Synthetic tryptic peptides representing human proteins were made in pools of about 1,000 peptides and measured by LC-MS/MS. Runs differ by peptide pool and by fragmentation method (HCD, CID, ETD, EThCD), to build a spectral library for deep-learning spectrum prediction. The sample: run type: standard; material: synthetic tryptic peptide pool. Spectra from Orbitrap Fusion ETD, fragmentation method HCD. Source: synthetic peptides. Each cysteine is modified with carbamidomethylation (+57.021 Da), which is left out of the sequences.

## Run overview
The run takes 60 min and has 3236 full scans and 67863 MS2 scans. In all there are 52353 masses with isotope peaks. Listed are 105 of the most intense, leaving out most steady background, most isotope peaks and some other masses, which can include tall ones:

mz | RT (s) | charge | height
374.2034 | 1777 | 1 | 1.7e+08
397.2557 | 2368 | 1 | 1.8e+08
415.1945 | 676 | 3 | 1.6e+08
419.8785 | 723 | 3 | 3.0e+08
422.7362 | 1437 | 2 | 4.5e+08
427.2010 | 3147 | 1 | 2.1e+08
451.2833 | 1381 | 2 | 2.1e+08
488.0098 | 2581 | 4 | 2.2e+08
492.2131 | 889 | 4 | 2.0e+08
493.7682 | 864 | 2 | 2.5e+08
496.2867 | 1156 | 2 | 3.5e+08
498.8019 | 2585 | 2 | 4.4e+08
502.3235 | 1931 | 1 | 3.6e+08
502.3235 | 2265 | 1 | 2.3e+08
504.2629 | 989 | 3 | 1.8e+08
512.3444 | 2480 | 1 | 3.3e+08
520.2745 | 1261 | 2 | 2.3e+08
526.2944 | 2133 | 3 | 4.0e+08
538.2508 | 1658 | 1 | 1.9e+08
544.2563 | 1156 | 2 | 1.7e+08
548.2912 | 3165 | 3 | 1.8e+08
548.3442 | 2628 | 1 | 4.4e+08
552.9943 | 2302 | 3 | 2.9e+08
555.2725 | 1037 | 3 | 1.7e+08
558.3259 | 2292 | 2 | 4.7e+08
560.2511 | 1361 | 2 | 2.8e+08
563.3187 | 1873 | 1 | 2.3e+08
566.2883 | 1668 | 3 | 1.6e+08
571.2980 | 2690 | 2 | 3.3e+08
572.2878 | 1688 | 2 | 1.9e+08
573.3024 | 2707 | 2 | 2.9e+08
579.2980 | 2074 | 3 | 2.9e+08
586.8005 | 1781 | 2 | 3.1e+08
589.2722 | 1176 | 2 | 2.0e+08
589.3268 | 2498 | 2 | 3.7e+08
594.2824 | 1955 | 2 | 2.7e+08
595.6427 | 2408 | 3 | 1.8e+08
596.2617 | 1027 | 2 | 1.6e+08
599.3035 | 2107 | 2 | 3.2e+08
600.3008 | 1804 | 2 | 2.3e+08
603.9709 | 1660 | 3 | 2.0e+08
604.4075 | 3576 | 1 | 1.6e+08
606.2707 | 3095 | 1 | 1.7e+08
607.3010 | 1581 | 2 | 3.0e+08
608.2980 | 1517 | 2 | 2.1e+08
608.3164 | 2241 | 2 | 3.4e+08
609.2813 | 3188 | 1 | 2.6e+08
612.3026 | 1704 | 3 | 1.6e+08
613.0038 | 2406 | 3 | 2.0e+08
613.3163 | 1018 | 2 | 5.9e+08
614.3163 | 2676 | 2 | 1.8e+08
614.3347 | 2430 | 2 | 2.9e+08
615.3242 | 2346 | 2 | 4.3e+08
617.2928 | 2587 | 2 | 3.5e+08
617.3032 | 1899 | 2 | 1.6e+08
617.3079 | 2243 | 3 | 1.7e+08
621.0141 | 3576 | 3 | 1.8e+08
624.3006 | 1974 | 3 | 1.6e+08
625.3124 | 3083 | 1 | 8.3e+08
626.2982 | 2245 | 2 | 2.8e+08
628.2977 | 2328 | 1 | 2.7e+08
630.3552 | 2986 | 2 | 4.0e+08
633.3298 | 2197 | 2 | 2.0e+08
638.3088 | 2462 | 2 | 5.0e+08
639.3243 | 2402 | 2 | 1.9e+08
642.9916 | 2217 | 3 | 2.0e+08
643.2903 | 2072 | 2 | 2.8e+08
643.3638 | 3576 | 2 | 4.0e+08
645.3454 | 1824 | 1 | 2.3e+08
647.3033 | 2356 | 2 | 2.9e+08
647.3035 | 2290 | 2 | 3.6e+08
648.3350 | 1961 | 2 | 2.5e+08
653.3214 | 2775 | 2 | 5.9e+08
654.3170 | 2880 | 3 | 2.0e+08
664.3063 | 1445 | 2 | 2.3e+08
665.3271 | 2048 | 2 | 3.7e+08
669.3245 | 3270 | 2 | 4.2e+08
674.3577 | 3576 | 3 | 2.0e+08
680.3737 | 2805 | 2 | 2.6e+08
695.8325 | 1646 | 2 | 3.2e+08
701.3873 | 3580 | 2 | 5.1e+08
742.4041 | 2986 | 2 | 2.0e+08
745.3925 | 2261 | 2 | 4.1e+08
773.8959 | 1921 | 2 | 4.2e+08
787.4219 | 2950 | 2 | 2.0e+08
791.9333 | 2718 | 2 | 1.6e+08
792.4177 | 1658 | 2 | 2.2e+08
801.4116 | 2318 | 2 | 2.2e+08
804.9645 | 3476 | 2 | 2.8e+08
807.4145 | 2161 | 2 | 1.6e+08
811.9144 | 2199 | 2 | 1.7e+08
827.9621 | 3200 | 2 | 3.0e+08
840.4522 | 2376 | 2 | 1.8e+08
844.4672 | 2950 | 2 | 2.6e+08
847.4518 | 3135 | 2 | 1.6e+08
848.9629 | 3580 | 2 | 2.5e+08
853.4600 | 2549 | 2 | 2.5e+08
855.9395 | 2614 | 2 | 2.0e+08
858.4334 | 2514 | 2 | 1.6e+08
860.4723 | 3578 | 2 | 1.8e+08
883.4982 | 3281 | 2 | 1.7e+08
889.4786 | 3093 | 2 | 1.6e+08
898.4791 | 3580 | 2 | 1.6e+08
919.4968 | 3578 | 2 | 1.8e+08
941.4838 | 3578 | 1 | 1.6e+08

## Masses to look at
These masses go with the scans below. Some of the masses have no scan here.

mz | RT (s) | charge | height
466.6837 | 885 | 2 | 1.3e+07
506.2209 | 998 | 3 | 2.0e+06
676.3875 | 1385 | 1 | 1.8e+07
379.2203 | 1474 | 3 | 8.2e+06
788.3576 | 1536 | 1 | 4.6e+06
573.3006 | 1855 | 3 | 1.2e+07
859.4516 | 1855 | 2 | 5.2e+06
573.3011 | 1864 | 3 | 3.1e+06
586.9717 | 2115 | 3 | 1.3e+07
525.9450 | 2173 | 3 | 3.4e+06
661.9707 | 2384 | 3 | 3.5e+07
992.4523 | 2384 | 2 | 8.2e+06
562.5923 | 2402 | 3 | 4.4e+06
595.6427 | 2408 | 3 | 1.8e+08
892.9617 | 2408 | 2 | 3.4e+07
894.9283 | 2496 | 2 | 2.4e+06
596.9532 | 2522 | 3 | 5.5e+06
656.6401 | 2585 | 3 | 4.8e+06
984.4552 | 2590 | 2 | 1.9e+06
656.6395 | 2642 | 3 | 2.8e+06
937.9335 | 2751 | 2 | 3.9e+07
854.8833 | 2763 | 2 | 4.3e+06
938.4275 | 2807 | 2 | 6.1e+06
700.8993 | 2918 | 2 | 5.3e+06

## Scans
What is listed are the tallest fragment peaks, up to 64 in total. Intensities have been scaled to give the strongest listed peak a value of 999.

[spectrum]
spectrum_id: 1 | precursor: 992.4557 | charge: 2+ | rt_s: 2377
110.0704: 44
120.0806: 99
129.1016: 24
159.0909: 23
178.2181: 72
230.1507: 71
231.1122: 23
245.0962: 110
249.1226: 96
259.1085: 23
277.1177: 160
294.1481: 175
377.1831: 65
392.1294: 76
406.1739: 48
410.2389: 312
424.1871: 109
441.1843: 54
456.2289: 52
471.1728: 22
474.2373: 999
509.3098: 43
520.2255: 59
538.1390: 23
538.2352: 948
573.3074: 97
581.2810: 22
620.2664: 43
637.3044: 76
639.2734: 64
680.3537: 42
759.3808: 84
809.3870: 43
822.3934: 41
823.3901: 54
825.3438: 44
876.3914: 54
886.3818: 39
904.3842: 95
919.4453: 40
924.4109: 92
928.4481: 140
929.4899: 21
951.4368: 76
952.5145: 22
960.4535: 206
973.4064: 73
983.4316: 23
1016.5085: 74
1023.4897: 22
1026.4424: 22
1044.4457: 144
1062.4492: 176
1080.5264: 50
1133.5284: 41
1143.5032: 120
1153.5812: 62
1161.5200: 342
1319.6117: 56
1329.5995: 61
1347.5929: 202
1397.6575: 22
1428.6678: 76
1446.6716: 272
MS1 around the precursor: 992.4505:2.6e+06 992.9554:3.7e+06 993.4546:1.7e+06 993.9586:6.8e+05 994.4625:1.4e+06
Matches:
  EFFVDEHSAVWVPM(+15.99)M(+15.99)K [99%]
Marked peaks: immonium H at 110.07, immonium F at 120.08, y1-H2O at 129.10, immonium W at 159.09, y2-CH4SO at 230.15, internal-PM(+15.99) at 245.10, a2 at 249.12, b2-H2O at 259.11, b2 at 277.12, y2 at 294.15, y3-CH4SO at 377.18, internal-PM(+15.99)M(+15.99) at 392.13, b3-H2O at 406.17, b3 at 424.19, y3 at 441.18, y4-CH4SO at 474.24, y4-H2O at 520.23, y4 at 538.24, y5-CH4SO at 573.31, b5-H2O at 620.27, y5 at 637.30, y6-CH4SO at 759.38, y6 at 823.39, a7 at 876.39, b7-H2O at 886.38, b7 at 904.38, y8-CH4SO at 929.49, p-CH4SO(2+) at 960.45, b8-H2O at 973.41, b9-H2O at 1044.45, b9 at 1062.45, y9 at 1080.53, a10 at 1133.53, b10-H2O at 1143.50, y10-CH4SO at 1153.58, b10 at 1161.52, a11 at 1319.61, b11-H2O at 1329.60, b11 at 1347.59, y12-CH4SO at 1397.66, b12-H2O at 1428.67, b12 at 1446.67

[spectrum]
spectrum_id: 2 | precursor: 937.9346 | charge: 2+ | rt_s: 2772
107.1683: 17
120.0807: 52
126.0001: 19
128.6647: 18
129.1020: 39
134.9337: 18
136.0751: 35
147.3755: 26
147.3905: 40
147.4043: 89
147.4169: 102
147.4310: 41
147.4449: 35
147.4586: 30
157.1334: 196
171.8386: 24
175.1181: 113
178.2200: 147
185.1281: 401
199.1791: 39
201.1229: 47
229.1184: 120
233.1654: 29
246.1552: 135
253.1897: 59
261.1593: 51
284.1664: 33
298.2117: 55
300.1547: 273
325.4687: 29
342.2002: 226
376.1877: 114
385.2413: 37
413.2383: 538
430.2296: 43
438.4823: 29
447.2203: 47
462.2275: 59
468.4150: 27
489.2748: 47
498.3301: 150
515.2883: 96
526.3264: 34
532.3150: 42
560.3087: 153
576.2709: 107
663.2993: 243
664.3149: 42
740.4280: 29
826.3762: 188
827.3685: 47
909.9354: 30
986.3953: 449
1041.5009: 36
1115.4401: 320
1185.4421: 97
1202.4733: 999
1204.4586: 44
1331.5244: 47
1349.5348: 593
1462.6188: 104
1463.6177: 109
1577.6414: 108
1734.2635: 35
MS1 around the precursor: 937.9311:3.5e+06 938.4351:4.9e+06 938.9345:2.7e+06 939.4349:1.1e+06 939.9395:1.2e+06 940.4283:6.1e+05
Matches:
  LALDLFSECYSNSEAR [99%]
Marked peaks: immonium F at 120.08, immonium Y at 136.08, a2 at 157.13, y1 at 175.12, b2 at 185.13, internal-LD-CO at 201.12, internal-LD at 229.12, internal-LF-CO at 233.17, y2 at 246.16, internal-LF at 261.16, b3 at 298.21, internal-ALD at 300.15, internal-LDL at 342.20, internal-DLF at 376.19, a4 at 385.24, b4 at 413.24, y4 at 462.23, internal-LDLF at 489.27, a5 at 498.33, b5 at 526.33, y5 at 576.27, y6 at 663.30, y7 at 826.38, y7 M+1 at 827.37, y8 at 986.40, y9 at 1115.44, y10-NH3 at 1185.44, y10 at 1202.47, y11-H2O at 1331.52, y11 at 1349.53, y12 at 1462.62, y12 M+1 at 1463.62, y13 at 1577.64

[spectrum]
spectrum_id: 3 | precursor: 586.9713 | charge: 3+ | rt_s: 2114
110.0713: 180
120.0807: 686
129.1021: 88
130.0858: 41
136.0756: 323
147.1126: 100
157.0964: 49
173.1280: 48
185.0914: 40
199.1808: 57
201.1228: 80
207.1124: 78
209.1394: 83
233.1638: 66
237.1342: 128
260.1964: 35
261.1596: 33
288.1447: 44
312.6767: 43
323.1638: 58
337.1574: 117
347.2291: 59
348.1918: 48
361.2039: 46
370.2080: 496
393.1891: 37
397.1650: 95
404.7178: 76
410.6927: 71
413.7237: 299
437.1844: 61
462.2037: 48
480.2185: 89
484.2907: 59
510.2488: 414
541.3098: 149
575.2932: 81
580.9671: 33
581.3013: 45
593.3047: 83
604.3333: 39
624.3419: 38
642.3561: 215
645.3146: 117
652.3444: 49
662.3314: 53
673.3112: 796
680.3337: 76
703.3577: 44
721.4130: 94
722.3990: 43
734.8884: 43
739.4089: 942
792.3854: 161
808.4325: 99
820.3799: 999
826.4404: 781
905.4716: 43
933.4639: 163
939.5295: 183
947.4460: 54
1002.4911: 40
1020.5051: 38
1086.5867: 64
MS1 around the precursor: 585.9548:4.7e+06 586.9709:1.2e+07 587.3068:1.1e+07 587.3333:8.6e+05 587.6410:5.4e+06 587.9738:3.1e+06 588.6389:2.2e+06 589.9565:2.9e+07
Matches:
  HVCLYFISPTGHSLK [99%]
Marked peaks: immonium H at 110.07, immonium F at 120.08, y1-H2O at 129.10, y1-NH3 at 130.09, immonium Y at 136.08, y1 at 147.11, internal-SP-CO at 157.10, internal-IS-CO at 173.13, internal-SP at 185.09, internal-IS at 201.12, a2 at 209.14, internal-FI-CO at 233.16, b2 at 237.13, y2 at 260.20, internal-FI at 261.16, y6-H2O(2+) at 312.68, b5(2+) at 337.16, y3 at 347.23, internal-FIS at 348.19, y7-H2O(2+) at 361.20, y7(2+) at 370.21, internal-PTGH at 393.19, b3 at 397.17, y8-H2O(2+) at 404.72, b6(2+) at 410.69, y8(2+) at 413.72, internal-CLY at 437.18, internal-PTGHS at 480.22, y4 at 484.29, b4 at 510.25, y5 at 541.31, p-H2O(3+) at 580.97, p-H2O(3+) M+1 at 581.30, internal-PTGHSL at 593.30, y6-H2O at 624.34, y6 at 642.36, a5 at 645.31, b5 at 673.31, y7 at 739.41, a6 at 792.39, y8-H2O at 808.43, b6 at 820.38, y8 at 826.44, a7 at 905.47, b7 at 933.46, y9 at 939.53, b8-H2O at 1002.49, b8 at 1020.51, y10 at 1086.59

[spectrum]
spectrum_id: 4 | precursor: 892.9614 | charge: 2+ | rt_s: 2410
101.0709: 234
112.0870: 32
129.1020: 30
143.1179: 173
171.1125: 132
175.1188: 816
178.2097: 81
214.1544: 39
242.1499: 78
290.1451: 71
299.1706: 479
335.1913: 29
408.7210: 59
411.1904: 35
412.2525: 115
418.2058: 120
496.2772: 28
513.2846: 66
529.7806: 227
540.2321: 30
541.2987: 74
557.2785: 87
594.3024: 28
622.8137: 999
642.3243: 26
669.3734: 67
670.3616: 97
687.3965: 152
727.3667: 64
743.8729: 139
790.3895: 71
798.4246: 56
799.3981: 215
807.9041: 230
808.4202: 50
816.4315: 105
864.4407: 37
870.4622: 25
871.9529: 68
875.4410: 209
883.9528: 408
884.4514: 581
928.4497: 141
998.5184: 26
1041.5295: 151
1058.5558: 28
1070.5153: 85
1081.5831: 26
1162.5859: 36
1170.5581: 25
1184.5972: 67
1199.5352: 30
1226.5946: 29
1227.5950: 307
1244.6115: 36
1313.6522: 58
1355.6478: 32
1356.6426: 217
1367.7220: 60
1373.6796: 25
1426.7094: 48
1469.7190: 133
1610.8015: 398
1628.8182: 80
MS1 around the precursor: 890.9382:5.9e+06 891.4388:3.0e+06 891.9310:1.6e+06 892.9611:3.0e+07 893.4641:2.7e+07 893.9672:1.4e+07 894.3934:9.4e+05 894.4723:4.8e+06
Matches:
  GLQLEGELEELRQDR [99%]
Marked peaks: immonium Q at 101.07, immonium R-NH3 at 112.09, a2 at 143.12, b2 at 171.11, y1 at 175.12, internal-LQ-CO at 214.15, internal-LQ at 242.15, y2 at 290.15, b3 at 299.17, b4 at 412.25, y3 at 418.21, internal-LRQD at 513.28, y8(2+) at 529.78, b5 at 541.30, y4-NH3 at 557.28, y9(2+) at 594.30, y10(2+) at 622.81, y5-H2O at 669.37, y5-NH3 at 670.36, y5 at 687.40, b7 at 727.37, y12(2+) at 743.87, y6-H2O at 798.42, y6-NH3 at 799.40, y13(2+) at 807.90, y6 at 816.43, y14(2+) at 864.44, p-H2O(2+) at 883.95, p-NH3(2+) at 884.45, y7-NH3 at 928.45, y8-NH3 at 1041.53, y8 at 1058.56, y9-NH3 at 1170.56, y10-H2O at 1226.59, y10-NH3 at 1227.60, y10 at 1244.61, y11-H2O at 1355.65, y11-NH3 at 1356.64, b12 at 1367.72, y11 at 1373.68, y12-NH3 at 1469.72, b14 at 1610.80

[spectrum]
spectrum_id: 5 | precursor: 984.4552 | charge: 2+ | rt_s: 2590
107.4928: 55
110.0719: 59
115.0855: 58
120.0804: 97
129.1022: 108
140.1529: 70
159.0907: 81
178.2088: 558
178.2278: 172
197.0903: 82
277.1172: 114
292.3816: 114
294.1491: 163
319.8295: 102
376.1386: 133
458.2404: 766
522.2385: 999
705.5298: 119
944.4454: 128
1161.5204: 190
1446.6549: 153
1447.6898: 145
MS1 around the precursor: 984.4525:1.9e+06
Compared with scan 1, this peptide measures about 16.00 Da lighter. The peaks in common include that scan's b2, b10, b12 and y2. Moved by the same mass: scan 1's y4 to 522.24.
Matches:
  EFFVDEHSAVWVPMM(+15.99)K [75%]
  EFFVDEHSAVWVPM(+15.99)MK [15%]
Marked peaks (best match): immonium H at 110.07, immonium F at 120.08, y1-H2O at 129.10, immonium W at 159.09, b2 at 277.12, y2 at 294.15, internal-PMM(+15.99) at 376.14, y4-CH4SO at 458.24, y4 at 522.24, b10 at 1161.52, b12 at 1446.65

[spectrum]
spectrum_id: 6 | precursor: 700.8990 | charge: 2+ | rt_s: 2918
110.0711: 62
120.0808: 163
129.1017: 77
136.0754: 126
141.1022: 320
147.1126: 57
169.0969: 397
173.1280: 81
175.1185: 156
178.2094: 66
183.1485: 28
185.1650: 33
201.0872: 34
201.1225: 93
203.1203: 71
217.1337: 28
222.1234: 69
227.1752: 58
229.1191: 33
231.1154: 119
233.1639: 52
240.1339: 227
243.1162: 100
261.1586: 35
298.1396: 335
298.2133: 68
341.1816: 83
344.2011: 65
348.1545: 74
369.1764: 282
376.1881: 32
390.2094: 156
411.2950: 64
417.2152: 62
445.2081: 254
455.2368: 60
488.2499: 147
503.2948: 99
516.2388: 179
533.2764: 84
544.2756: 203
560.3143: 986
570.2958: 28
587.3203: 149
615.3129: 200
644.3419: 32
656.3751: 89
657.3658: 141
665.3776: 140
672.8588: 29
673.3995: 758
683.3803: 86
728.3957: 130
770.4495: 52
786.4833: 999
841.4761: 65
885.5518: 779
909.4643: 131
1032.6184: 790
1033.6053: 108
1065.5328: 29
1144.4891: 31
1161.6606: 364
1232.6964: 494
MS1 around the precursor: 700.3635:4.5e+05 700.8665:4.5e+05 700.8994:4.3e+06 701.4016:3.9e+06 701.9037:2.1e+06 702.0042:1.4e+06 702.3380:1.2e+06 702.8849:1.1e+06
Matches:
  APAEFVLLGITNR [99%]
Marked peaks: immonium F at 120.08, a2 at 141.10, b2 at 169.10, y1 at 175.12, internal-AE at 201.09, b3-H2O at 222.12, internal-LL at 227.18, b3 at 240.13, internal-PAE at 298.14, a4 at 341.18, internal-AEF at 348.15, b4 at 369.18, internal-EFV at 376.19, y3 at 390.21, internal-PAEF at 445.21, y4 at 503.29, internal-PAEFV at 544.28, y5 at 560.31, a6 at 587.32, b6 at 615.31, y6-NH3 at 656.38, internal-PAEFVL at 657.37, y12(2+) at 665.38, y6 at 673.40, b7 at 728.40, y7 at 786.48, b8 at 841.48, y8 at 885.55, y9 at 1032.62, y9 M+1 at 1033.61, y10 at 1161.66, y11 at 1232.70

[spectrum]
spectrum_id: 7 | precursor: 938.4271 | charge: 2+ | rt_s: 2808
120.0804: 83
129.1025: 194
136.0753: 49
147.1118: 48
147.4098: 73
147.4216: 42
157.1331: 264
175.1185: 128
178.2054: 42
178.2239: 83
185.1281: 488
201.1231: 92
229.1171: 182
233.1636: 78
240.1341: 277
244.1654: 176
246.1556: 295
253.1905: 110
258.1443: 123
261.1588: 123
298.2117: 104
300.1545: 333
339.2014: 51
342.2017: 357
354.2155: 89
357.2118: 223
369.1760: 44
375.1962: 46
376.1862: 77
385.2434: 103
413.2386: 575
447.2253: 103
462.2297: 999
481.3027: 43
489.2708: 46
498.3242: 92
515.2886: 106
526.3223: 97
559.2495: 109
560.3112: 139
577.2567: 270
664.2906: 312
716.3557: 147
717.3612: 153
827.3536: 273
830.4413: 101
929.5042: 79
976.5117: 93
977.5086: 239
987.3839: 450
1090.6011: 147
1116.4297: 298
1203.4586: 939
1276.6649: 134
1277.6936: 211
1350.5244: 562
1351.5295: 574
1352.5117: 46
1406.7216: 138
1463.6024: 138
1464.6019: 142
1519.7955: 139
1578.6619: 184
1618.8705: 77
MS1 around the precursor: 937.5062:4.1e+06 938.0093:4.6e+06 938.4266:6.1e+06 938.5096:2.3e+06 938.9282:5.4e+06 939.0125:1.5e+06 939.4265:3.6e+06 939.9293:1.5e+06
Compared with scan 2, the neutral mass is about 0.98 Da heavier. Recurring here: that scan's b2, b3, b4, b5, y1, y2 and y4. Moved by the same mass: scan 2's y5 to 577.26, y6 to 664.29, y7 to 827.35, y8 to 987.38, y9 to 1116.43.
Matches:
  LALDLFSECYSN(+0.98)SEAR [99%]
Marked peaks: immonium F at 120.08, immonium Y at 136.08, a2 at 157.13, y1 at 175.12, b2 at 185.13, internal-LD-CO at 201.12, internal-LD at 229.12, internal-LF-CO at 233.16, y2 at 246.16, internal-LF at 261.16, b3 at 298.21, internal-ALD at 300.15, internal-LDL at 342.20, y3 at 375.20, internal-DLF at 376.19, a4 at 385.24, b4 at 413.24, y4 at 462.23, internal-LDLF at 489.27, a5 at 498.32, b5 at 526.32, y5-H2O at 559.25, y5 at 577.26, y6 at 664.29, y7 at 827.35, y8 at 987.38, y9 at 1116.43, y10 at 1203.46, y11 at 1350.52, y11 M+1 at 1351.53, y11 M+2 at 1352.51, y12 at 1463.60, y12 M+1 at 1464.60

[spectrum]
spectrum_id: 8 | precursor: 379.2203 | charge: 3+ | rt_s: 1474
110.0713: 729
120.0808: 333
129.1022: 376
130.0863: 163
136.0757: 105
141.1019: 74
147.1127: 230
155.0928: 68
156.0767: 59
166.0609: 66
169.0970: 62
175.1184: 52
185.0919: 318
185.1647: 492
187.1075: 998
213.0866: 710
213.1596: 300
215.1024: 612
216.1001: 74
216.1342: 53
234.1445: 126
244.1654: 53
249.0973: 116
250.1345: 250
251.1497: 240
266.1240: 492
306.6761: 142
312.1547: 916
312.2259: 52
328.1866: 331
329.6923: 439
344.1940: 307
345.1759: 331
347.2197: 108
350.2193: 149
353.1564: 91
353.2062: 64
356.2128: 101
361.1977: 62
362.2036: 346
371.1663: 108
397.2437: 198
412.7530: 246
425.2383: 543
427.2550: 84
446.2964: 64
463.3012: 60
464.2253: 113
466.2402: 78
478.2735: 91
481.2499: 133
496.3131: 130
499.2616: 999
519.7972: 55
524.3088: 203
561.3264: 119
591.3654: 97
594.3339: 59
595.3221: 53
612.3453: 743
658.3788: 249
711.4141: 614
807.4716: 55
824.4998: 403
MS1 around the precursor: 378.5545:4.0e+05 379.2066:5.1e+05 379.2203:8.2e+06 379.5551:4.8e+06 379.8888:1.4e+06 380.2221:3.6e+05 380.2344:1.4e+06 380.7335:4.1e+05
Matches:
  PDVLVIHQSK [99%]
Marked peaks: immonium H at 110.07, y1-H2O at 129.10, y1-NH3 at 130.09, y1 at 147.11, a2 at 185.09, internal-VL-CO at 185.16, internal-DV-CO at 187.11, b2 at 213.09, internal-VL at 213.16, internal-DV at 215.10, internal-QS at 216.10, y2-H2O at 216.13, y2 at 234.14, y4(2+) at 250.13, internal-IH at 251.15, internal-HQ at 266.12, y5(2+) at 306.68, b3 at 312.15, internal-VLV at 312.23, internal-DVL at 328.19, y3-H2O at 344.19, y3-NH3 at 345.18, internal-VIH at 350.22, internal-HQS at 353.16, y6(2+) at 356.21, y3 at 362.20, a4 at 397.24, y7(2+) at 412.75, b4 at 425.24, internal-DVLV at 427.26, internal-LVIH at 463.30, internal-IHQS at 466.24, internal-VIHQ at 478.27, y4-H2O at 481.25, a5 at 496.31, y4 at 499.26, y9(2+) at 519.80, b5 at 524.31, y5-H2O at 594.33, y5-NH3 at 595.32, y5 at 612.35, y6 at 711.41, y7-NH3 at 807.47, y7 at 824.50

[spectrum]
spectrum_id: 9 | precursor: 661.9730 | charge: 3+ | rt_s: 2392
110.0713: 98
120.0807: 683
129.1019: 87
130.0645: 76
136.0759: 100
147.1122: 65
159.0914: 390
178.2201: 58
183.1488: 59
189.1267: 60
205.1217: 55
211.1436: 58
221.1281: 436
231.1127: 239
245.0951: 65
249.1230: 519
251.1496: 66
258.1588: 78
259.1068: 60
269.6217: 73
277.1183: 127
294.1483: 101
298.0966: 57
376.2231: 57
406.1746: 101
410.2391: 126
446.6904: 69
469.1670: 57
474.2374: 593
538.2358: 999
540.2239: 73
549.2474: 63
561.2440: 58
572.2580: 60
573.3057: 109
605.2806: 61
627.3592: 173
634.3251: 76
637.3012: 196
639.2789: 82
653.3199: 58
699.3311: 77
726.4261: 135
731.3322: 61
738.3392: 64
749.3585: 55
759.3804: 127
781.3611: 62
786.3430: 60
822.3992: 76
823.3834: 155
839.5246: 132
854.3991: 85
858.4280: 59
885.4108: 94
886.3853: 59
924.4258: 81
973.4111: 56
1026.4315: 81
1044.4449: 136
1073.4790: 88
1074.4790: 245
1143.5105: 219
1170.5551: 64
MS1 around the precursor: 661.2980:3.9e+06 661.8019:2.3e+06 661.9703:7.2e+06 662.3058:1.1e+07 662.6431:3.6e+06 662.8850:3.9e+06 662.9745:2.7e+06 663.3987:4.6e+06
Same neutral mass as scan 1, in a different charge state and at about the same time. Shared peaks include scan 1's b2, y2, y4, y5 and y6.
Matches:
  EFFVDEHSAVWVPM(+15.99)M(+15.99)K [90%]
Marked peaks: immonium H at 110.07, immonium F at 120.08, y1-H2O at 129.10, y1 at 147.11, immonium W at 159.09, internal-PM(+15.99) at 245.10, a2 at 249.12, b2-H2O at 259.11, y4(2+) at 269.62, b2 at 277.12, y2 at 294.15, b3-H2O at 406.17, internal-DEHS at 469.17, y4-CH4SO at 474.24, y4 at 538.24, b10-H2O(2+) at 572.26, y5-CH4SO at 573.31, y5 at 637.30, y12-CH4SO(2+) at 699.33, y12(2+) at 731.33, y6-CH4SO at 759.38, y14-CH4SO(2+) at 822.40, y6 at 823.38, y14(2+) at 854.40, b8-H2O at 973.41, b9-H2O at 1044.44, b10-H2O at 1143.51

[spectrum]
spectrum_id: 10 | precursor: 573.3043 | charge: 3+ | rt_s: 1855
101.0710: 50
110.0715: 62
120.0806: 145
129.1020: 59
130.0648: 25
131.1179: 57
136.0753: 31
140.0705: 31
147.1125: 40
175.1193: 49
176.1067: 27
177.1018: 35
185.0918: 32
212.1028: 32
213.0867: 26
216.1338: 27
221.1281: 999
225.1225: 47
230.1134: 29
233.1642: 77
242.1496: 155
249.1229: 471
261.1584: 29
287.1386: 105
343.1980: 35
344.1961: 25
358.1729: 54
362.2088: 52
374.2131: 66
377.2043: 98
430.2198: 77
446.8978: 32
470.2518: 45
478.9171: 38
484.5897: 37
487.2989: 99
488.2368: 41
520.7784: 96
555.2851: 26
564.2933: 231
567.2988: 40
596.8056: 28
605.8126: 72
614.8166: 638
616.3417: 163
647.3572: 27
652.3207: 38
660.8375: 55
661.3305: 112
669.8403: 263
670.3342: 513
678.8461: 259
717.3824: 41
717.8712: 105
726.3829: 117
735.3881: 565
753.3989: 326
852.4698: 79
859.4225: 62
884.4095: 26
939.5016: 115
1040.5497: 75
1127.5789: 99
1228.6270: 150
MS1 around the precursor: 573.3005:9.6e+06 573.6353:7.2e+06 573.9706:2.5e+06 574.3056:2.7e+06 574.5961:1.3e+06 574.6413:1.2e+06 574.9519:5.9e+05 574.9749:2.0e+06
Matches:
  TFLQTSTSVHELAQR [90%]
Marked peaks: immonium Q at 101.07, immonium H at 110.07, immonium F at 120.08, y1 at 175.12, internal-QT-H2O at 212.10, a2 at 221.13, internal-QT at 230.11, internal-FL-CO at 233.16, internal-LQ at 242.15, b2 at 249.12, internal-FL at 261.16, internal-LQT at 343.20, b3-H2O at 344.20, b3 at 362.21, y3 at 374.21, y6(2+) at 377.20, y8(2+) at 470.25, y4 at 487.30, y9(2+) at 520.78, y10-H2O(2+) at 555.29, y10(2+) at 564.29, p-H2O(3+) at 567.30, y11-H2O(2+) at 605.81, y11(2+) at 614.82, y5 at 616.34, y12-H2O(2+) at 669.84, y12-NH3(2+) at 670.33, y12(2+) at 678.85, y13-H2O(2+) at 726.38, y13(2+) at 735.39, y6 at 753.40, y7 at 852.47, y8 at 939.50, y9 at 1040.55, y10 at 1127.58, y11 at 1228.63

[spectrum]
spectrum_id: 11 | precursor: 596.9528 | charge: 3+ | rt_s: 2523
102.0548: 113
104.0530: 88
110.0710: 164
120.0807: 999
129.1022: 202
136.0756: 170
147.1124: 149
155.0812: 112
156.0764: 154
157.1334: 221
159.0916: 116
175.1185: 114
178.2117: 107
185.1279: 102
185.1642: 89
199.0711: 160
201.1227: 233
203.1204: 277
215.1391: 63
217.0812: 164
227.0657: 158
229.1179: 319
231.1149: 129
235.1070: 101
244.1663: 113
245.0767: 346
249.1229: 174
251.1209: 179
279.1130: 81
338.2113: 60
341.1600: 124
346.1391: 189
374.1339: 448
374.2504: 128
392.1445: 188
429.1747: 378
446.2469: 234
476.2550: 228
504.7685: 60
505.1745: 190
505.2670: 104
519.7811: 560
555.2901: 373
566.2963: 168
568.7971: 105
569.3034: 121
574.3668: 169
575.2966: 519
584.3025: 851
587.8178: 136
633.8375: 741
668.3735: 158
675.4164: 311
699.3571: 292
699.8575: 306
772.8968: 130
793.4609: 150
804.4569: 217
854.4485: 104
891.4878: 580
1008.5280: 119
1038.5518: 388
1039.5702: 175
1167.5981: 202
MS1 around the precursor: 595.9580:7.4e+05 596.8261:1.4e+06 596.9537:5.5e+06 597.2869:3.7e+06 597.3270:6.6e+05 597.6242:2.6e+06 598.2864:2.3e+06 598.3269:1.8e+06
Matches:
  EDFMVEFSETSLKAR [99%]
Marked peaks: a1 at 102.05, immonium M at 104.05, immonium F at 120.08, y1 at 175.12, internal-SL at 201.12, internal-MV-CO at 203.12, a2 at 217.08, b2-H2O at 227.07, internal-VE at 229.12, internal-MV at 231.11, internal-FS at 235.11, b2 at 245.08, internal-FM-CO at 251.12, internal-FM at 279.11, y6(2+) at 338.21, b3-H2O at 374.13, y3 at 374.25, b3 at 392.14, y8(2+) at 446.25, b4-H2O at 505.17, y9(2+) at 519.78, y5 at 574.37, y10-H2O(2+) at 575.30, y10(2+) at 584.30, y11(2+) at 633.84, y6 at 675.42, y12(2+) at 699.36, y12(2+) M+1 at 699.86, y13(2+) at 772.90, y7 at 804.46, y8 at 891.49, y9 at 1038.55, y9 M+1 at 1039.57, y10 at 1167.60

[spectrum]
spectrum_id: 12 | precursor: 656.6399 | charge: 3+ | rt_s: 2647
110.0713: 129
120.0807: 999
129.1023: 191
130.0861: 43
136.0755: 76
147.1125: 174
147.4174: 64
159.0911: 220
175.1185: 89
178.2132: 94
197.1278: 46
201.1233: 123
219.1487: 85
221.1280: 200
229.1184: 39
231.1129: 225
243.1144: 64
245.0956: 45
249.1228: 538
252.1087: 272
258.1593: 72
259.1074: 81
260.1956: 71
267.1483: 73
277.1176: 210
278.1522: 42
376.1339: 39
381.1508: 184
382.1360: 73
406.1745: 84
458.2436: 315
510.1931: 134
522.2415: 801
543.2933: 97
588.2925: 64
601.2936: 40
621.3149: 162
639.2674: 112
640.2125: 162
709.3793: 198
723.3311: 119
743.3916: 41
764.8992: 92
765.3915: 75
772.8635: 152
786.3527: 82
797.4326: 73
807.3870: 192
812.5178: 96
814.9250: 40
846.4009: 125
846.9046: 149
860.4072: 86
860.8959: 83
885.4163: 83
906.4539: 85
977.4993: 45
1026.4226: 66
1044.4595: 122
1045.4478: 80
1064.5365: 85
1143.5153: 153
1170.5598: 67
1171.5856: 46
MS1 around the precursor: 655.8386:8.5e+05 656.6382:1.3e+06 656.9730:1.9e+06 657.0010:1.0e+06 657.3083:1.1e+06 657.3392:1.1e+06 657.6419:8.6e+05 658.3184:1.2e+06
Relative to scan 1, the neutral mass is about 16.00 Da lighter. Shared peaks include that scan's b2. Shifted by that mass: that scan's y2 to 278.15, y4 to 522.24, y5 to 621.31, y6 to 807.39, y9 to 1064.54.
Matches:
  EFFVDEHSAVWVPM(+15.99)MK [90%]
  EFFVDEHSAVWVPMM(+15.99)K [5%]
Marked peaks (best match): immonium H at 110.07, immonium F at 120.08, y1-H2O at 129.10, y1-NH3 at 130.09, y1 at 147.11, immonium W at 159.09, internal-VP at 197.13, internal-PM(+15.99) at 245.10, a2 at 249.12, b2-H2O at 259.11, b2 at 277.12, y2 at 278.15, internal-PM(+15.99)M at 376.13, internal-DEH at 382.14, b3-H2O at 406.17, y4-CH4SO at 458.24, y4 at 522.24, y10(2+) at 601.29, y5 at 621.31, y12(2+) at 723.33, y6-CH4SO at 743.39, y13(2+) at 772.86, y6 at 807.39, y14(2+) at 846.40, y14(2+) M+1 at 846.90, y7 at 906.45, y8 at 977.50, y9 at 1064.54, b10-H2O at 1143.52

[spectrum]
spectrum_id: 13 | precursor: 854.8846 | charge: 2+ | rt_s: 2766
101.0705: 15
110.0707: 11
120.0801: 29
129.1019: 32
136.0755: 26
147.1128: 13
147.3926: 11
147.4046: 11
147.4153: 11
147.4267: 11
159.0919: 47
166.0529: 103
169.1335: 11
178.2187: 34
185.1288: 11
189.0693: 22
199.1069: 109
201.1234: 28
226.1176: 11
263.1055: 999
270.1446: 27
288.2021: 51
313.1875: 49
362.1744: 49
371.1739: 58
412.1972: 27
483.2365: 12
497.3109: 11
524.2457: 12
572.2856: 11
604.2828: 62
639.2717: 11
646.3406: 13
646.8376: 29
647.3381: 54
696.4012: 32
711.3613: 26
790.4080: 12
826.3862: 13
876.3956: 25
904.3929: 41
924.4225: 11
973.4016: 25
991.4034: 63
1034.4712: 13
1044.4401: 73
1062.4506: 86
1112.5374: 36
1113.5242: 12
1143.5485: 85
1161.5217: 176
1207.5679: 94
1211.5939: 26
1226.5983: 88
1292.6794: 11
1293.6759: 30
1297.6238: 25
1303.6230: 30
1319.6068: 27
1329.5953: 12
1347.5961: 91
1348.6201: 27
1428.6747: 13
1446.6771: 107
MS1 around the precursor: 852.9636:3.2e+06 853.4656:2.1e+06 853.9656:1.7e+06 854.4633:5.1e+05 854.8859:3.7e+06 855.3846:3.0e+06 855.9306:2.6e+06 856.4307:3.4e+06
Relative to scan 1, the neutral mass is about 275.14 Da lighter. The peaks in common include that scan's b7, b9, b10, b11 and b12.
Matches:
  EFFVDEHSAVWVPM(+15.99) [99%]
Marked peaks: immonium H at 110.07, immonium F at 120.08, immonium W at 159.09, y1 at 166.05, y2-CH4SO at 199.11, y2 at 263.11, y3 at 362.17, a7 at 876.40, b7 at 904.39, b8-H2O at 973.40, b8 at 991.40, a9 at 1034.47, b9-H2O at 1044.44, b9 at 1062.45, b10 at 1161.52, a11 at 1319.61, b11-H2O at 1329.60, b11 at 1347.60, b11 M+1 at 1348.62, b12 at 1446.68

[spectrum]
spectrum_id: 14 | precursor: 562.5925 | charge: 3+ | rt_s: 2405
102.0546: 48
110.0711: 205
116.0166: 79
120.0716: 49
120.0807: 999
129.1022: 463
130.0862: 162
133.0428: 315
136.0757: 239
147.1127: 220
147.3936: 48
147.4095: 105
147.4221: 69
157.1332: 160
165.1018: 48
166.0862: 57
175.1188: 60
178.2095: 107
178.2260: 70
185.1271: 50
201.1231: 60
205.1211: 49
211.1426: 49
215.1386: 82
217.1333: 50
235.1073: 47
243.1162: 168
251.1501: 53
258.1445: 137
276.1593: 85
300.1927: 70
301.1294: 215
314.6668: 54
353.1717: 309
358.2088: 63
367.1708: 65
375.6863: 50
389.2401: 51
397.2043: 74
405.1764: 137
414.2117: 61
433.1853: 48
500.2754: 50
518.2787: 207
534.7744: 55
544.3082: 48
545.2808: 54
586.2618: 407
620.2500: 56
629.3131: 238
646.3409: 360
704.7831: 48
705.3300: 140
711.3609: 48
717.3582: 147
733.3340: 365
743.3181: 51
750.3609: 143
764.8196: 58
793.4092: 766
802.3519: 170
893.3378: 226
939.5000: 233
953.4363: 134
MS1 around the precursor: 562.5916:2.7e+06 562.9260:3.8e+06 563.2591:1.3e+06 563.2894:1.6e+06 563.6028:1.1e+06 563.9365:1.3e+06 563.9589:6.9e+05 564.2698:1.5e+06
Matches:
  YHIGDFCFQEIEK [99%]
Marked peaks: immonium E at 102.05, immonium H at 110.07, immonium F at 120.08, y1-H2O at 129.10, y1-NH3 at 130.09, immonium C(cam) at 133.04, immonium Y at 136.08, y1 at 147.11, internal-HI at 251.15, y2-H2O at 258.14, y2 at 276.16, b2 at 301.13, y5-H2O(2+) at 314.67, b6(2+) at 367.17, y3 at 389.24, y6(2+) at 397.20, internal-FQE at 405.18, b3 at 414.21, y4-H2O at 500.28, y4 at 518.28, b5 at 586.26, y5-NH3 at 629.31, y5 at 646.34, a6 at 705.33, b6 at 733.33, y6 at 793.41, y7 at 953.44

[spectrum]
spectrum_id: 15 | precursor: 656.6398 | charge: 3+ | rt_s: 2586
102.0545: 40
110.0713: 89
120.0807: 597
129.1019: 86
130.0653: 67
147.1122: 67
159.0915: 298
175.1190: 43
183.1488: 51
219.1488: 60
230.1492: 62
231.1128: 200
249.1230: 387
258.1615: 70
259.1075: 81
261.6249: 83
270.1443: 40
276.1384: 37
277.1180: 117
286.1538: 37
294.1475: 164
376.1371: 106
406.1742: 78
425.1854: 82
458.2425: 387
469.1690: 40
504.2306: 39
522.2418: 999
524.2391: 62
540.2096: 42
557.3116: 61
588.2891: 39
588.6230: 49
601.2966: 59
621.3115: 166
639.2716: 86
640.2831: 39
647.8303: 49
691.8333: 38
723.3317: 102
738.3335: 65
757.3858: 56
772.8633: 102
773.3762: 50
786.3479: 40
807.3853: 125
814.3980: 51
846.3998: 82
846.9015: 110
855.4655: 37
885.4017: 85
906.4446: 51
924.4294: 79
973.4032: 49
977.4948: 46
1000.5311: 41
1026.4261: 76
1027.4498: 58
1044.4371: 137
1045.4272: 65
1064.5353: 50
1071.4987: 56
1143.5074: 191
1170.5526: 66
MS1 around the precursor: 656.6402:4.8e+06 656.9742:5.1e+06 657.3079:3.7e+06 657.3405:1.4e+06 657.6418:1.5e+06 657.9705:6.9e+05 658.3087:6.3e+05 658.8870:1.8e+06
Same precursor as scan 12. A modification may sit on another residue here, which would move the fragments between the two sites. Recurring here: that scan's y6, y7, y8, y9, y10(2+), y12(2+), y13(2+) and y14(2+).
Matches:
  EFFVDEHSAVWVPMM(+15.99)K [98%]
Marked peaks: a1 at 102.05, immonium H at 110.07, immonium F at 120.08, y1-H2O at 129.10, y1 at 147.11, immonium W at 159.09, y2-CH4SO at 230.15, a2 at 249.12, internal-VW-CO at 258.16, b2-H2O at 259.11, y4(2+) at 261.62, y2-H2O at 276.14, b2 at 277.12, internal-VW at 286.15, y2 at 294.15, internal-PMM(+15.99) at 376.14, b3-H2O at 406.17, y3 at 425.19, y4-CH4SO at 458.24, internal-DEHS at 469.17, y4-H2O at 504.23, y4 at 522.24, y5-CH4SO at 557.31, y10(2+) at 601.30, y5 at 621.31, y12(2+) at 723.33, y13(2+) at 772.86, y13(2+) M+1 at 773.38, y6 at 807.39, y14-CH4SO(2+) at 814.40, y14(2+) at 846.40, y14(2+) M+1 at 846.90, y7 at 906.44, b8-H2O at 973.40, y8 at 977.49, y9-CH4SO at 1000.53, b9-H2O at 1044.44, b9-H2O M+1 at 1045.43, y9 at 1064.54, b10-H2O at 1143.51

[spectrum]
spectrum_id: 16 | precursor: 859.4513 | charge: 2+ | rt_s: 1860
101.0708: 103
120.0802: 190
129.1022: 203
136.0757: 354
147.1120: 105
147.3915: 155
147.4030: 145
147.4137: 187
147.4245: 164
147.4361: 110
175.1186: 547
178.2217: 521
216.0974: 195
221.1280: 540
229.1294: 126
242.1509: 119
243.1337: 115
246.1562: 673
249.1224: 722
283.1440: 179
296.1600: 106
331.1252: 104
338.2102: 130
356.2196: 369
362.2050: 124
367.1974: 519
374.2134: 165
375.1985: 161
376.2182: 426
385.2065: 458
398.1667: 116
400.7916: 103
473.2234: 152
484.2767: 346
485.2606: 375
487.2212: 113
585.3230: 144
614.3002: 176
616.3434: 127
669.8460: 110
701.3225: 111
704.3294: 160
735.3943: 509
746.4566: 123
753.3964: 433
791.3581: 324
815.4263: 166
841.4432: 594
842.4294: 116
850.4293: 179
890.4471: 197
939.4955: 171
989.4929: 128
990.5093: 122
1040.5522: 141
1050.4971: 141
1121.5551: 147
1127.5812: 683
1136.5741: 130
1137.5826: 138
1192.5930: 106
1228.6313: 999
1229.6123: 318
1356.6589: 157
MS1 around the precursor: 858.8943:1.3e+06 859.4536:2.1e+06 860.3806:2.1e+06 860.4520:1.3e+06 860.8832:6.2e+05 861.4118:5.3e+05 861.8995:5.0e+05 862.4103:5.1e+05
The same neutral mass as scan 10, in a different charge state and at about the same time. Recurring here: that scan's y3, y5, y6, y8, y9, y10, y11 and y13(2+).
Matches:
  TFLQTSTSVHELAQR [99%]
Marked peaks: immonium Q at 101.07, immonium F at 120.08, y1 at 175.12, a2 at 221.13, b2 at 249.12, b3 at 362.21, y3 at 374.21, y5 at 616.34, y12-H2O(2+) at 669.85, y13(2+) at 735.39, y6 at 753.40, p-H2O(2+) at 850.43, y8 at 939.50, y9 at 1040.55, y10 at 1127.58, y11 at 1228.63, y12 at 1356.66

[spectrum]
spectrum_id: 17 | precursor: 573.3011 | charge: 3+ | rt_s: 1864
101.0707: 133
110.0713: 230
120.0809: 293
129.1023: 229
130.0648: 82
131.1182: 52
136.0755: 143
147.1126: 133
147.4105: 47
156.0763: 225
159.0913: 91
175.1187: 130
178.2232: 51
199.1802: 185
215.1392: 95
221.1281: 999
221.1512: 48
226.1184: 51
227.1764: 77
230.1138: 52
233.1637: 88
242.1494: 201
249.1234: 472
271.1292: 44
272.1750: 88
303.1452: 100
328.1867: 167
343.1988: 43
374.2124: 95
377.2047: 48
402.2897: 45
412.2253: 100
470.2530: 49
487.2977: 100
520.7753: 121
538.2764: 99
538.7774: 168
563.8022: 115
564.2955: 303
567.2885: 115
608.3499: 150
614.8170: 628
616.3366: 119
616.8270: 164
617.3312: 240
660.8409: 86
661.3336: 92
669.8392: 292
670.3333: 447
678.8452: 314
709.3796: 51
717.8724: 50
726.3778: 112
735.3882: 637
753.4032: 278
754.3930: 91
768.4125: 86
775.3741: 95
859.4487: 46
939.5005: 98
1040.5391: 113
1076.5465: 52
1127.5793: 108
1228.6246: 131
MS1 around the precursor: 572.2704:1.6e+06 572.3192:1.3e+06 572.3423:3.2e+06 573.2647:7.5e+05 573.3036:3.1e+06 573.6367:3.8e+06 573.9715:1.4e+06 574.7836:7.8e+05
The same neutral mass as scan 16, at another charge and at about the same time. The peaks in common include that scan's y3, y5, y6, y8, y9, y10, y11 and y13(2+).
Matches:
  TFLQTSTSVHELAQR [99%]
Marked peaks: immonium Q at 101.07, immonium H at 110.07, immonium F at 120.08, y1 at 175.12, a2 at 221.13, internal-QT at 230.11, internal-LQ at 242.15, b2 at 249.12, internal-LQT at 343.20, y3 at 374.21, y6(2+) at 377.20, y8(2+) at 470.25, y4 at 487.30, y9(2+) at 520.78, y10(2+) at 564.30, y11(2+) at 614.82, y5 at 616.34, y12-H2O(2+) at 669.84, y12-NH3(2+) at 670.33, y12(2+) at 678.85, y13-H2O(2+) at 726.38, y13(2+) at 735.39, y6 at 753.40, p(2+) at 859.45, y8 at 939.50, y9 at 1040.54, y10 at 1127.58, y11 at 1228.62

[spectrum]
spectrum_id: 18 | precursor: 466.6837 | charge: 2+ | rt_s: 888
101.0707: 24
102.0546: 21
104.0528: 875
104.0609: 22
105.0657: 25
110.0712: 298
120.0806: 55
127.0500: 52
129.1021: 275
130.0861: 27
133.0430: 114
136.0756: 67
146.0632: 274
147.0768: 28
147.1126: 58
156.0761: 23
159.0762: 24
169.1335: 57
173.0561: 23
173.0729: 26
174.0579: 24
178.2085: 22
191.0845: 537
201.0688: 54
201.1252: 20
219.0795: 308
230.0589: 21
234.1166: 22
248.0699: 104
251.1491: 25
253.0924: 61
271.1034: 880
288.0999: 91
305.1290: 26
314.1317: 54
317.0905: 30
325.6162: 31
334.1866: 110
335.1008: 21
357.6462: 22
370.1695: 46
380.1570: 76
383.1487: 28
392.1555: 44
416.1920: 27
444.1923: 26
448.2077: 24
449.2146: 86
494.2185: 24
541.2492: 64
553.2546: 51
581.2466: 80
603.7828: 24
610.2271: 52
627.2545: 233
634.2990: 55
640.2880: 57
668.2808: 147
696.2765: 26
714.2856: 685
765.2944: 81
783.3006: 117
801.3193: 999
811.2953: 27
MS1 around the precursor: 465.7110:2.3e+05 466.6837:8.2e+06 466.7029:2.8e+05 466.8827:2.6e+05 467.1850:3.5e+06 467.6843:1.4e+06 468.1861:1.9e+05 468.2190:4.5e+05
Matches: unknown

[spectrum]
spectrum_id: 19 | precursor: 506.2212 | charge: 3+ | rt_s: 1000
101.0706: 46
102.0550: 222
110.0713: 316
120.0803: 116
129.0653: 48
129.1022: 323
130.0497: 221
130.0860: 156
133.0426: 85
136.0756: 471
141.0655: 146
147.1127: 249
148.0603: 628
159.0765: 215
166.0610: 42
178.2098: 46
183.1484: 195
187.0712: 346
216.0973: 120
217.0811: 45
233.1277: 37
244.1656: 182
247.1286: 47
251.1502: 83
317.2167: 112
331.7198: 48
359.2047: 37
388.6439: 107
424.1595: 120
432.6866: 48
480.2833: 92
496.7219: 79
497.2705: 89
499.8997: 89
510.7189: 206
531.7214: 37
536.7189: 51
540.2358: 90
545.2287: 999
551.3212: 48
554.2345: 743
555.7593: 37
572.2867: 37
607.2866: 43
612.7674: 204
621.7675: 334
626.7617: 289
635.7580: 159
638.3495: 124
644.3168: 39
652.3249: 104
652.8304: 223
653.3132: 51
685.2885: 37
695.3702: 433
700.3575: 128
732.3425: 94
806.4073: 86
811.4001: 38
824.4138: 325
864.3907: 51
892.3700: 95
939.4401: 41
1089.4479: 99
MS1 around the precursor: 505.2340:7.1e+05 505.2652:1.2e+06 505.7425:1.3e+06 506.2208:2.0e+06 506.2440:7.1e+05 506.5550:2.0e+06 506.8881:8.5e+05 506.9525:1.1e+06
Matches: no peptide assigned

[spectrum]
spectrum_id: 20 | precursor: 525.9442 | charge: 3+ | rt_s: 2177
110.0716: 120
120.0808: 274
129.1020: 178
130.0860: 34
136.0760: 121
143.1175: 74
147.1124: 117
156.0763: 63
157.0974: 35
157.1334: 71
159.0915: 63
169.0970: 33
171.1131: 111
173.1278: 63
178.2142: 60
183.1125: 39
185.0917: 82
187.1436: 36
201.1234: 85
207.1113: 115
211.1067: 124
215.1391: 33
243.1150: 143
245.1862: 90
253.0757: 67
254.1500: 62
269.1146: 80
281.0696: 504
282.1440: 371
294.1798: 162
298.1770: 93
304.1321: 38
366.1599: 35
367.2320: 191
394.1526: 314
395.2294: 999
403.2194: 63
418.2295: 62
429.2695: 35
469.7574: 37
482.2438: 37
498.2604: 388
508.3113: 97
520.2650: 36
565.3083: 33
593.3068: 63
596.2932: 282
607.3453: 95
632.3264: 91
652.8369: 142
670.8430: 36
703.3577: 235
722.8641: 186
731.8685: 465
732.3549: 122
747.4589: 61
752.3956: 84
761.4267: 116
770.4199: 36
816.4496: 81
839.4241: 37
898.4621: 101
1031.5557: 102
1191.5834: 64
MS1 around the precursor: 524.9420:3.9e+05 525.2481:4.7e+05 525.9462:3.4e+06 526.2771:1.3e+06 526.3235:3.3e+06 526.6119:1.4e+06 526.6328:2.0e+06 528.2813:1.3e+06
Matches:
  GTLLCSTHVLAEFK [75%]
  GLTLCSTHVLAEFK [20%]
Marked peaks (best match): immonium H at 110.07, immonium F at 120.08, y1-H2O at 129.10, y1-NH3 at 130.09, y1 at 147.11, b3-H2O at 254.15, y2 at 294.18, b4-H2O at 367.23, p-NH3(3+) at 520.27, y10(2+) at 596.29, y5 at 607.35, y11(2+) at 652.84, y9 at 1031.56, y10 at 1191.58

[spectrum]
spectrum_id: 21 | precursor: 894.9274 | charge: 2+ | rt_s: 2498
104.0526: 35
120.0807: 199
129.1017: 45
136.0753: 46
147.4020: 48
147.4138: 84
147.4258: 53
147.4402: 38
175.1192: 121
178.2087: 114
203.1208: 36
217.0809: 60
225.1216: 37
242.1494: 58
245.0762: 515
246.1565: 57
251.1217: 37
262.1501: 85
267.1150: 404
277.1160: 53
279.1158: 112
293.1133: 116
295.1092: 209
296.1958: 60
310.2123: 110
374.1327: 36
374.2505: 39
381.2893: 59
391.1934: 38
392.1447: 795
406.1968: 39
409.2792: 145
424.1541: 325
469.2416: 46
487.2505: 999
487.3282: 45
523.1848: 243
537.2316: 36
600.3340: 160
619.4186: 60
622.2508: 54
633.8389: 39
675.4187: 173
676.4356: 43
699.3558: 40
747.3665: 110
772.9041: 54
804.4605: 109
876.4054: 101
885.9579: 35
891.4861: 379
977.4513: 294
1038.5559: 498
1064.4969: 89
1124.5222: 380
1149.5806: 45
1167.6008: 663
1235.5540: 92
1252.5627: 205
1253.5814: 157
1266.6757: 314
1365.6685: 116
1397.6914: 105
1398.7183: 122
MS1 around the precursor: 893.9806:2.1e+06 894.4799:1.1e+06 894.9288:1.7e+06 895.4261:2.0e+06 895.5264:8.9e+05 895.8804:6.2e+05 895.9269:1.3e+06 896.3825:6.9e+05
The same neutral mass as scan 11, in a different charge state and at about the same time. The peaks in common include that scan's y6, y7, y8, y9, y10, y11(2+), y12(2+) and y13(2+).
Matches:
  EDFMVEFSETSLKAR [98%]
Marked peaks: immonium M at 104.05, immonium F at 120.08, y1 at 175.12, a2 at 217.08, b2 at 245.08, y2 at 246.16, internal-FM-CO at 251.12, internal-EF at 277.12, internal-FM at 279.12, b3-H2O at 374.13, y3 at 374.25, b3 at 392.14, y4 at 487.33, b4 at 523.18, b5 at 622.25, y11(2+) at 633.84, y6 at 675.42, y12(2+) at 699.36, y13(2+) at 772.90, y7 at 804.46, y8 at 891.49, y9 at 1038.56, y10-H2O at 1149.58, y10 at 1167.60, y11 at 1266.68, y12 at 1397.69

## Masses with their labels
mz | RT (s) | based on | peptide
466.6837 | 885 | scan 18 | unassigned
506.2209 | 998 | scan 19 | unassigned
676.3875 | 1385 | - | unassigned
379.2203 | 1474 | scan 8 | PDVLVIHQSK
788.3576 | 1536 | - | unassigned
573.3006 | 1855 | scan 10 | TFLQTSTSVHELAQR
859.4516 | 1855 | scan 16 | TFLQTSTSVHELAQR
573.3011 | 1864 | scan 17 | TFLQTSTSVHELAQR
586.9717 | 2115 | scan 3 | HVCLYFISPTGHSLK
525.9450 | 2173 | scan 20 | GTLLCSTHVLAEFK (uncertain)
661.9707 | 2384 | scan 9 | EFFVDEHSAVWVPM(+15.99)M(+15.99)K
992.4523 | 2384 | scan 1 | EFFVDEHSAVWVPM(+15.99)M(+15.99)K
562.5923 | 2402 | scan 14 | YHIGDFCFQEIEK
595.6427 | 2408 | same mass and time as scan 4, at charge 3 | GLQLEGELEELRQDR
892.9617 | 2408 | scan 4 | GLQLEGELEELRQDR
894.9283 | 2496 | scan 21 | EDFMVEFSETSLKAR
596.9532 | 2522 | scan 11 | EDFMVEFSETSLKAR
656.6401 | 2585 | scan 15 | EFFVDEHSAVWVPMM(+15.99)K
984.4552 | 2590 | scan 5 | EFFVDEHSAVWVPMM(+15.99)K (site uncertain)
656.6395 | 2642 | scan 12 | EFFVDEHSAVWVPM(+15.99)MK (site uncertain)
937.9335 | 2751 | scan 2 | LALDLFSECYSNSEAR
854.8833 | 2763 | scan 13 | EFFVDEHSAVWVPM(+15.99)
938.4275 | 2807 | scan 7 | LALDLFSECYSN(+0.98)SEAR
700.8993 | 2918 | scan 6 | APAEFVLLGITNR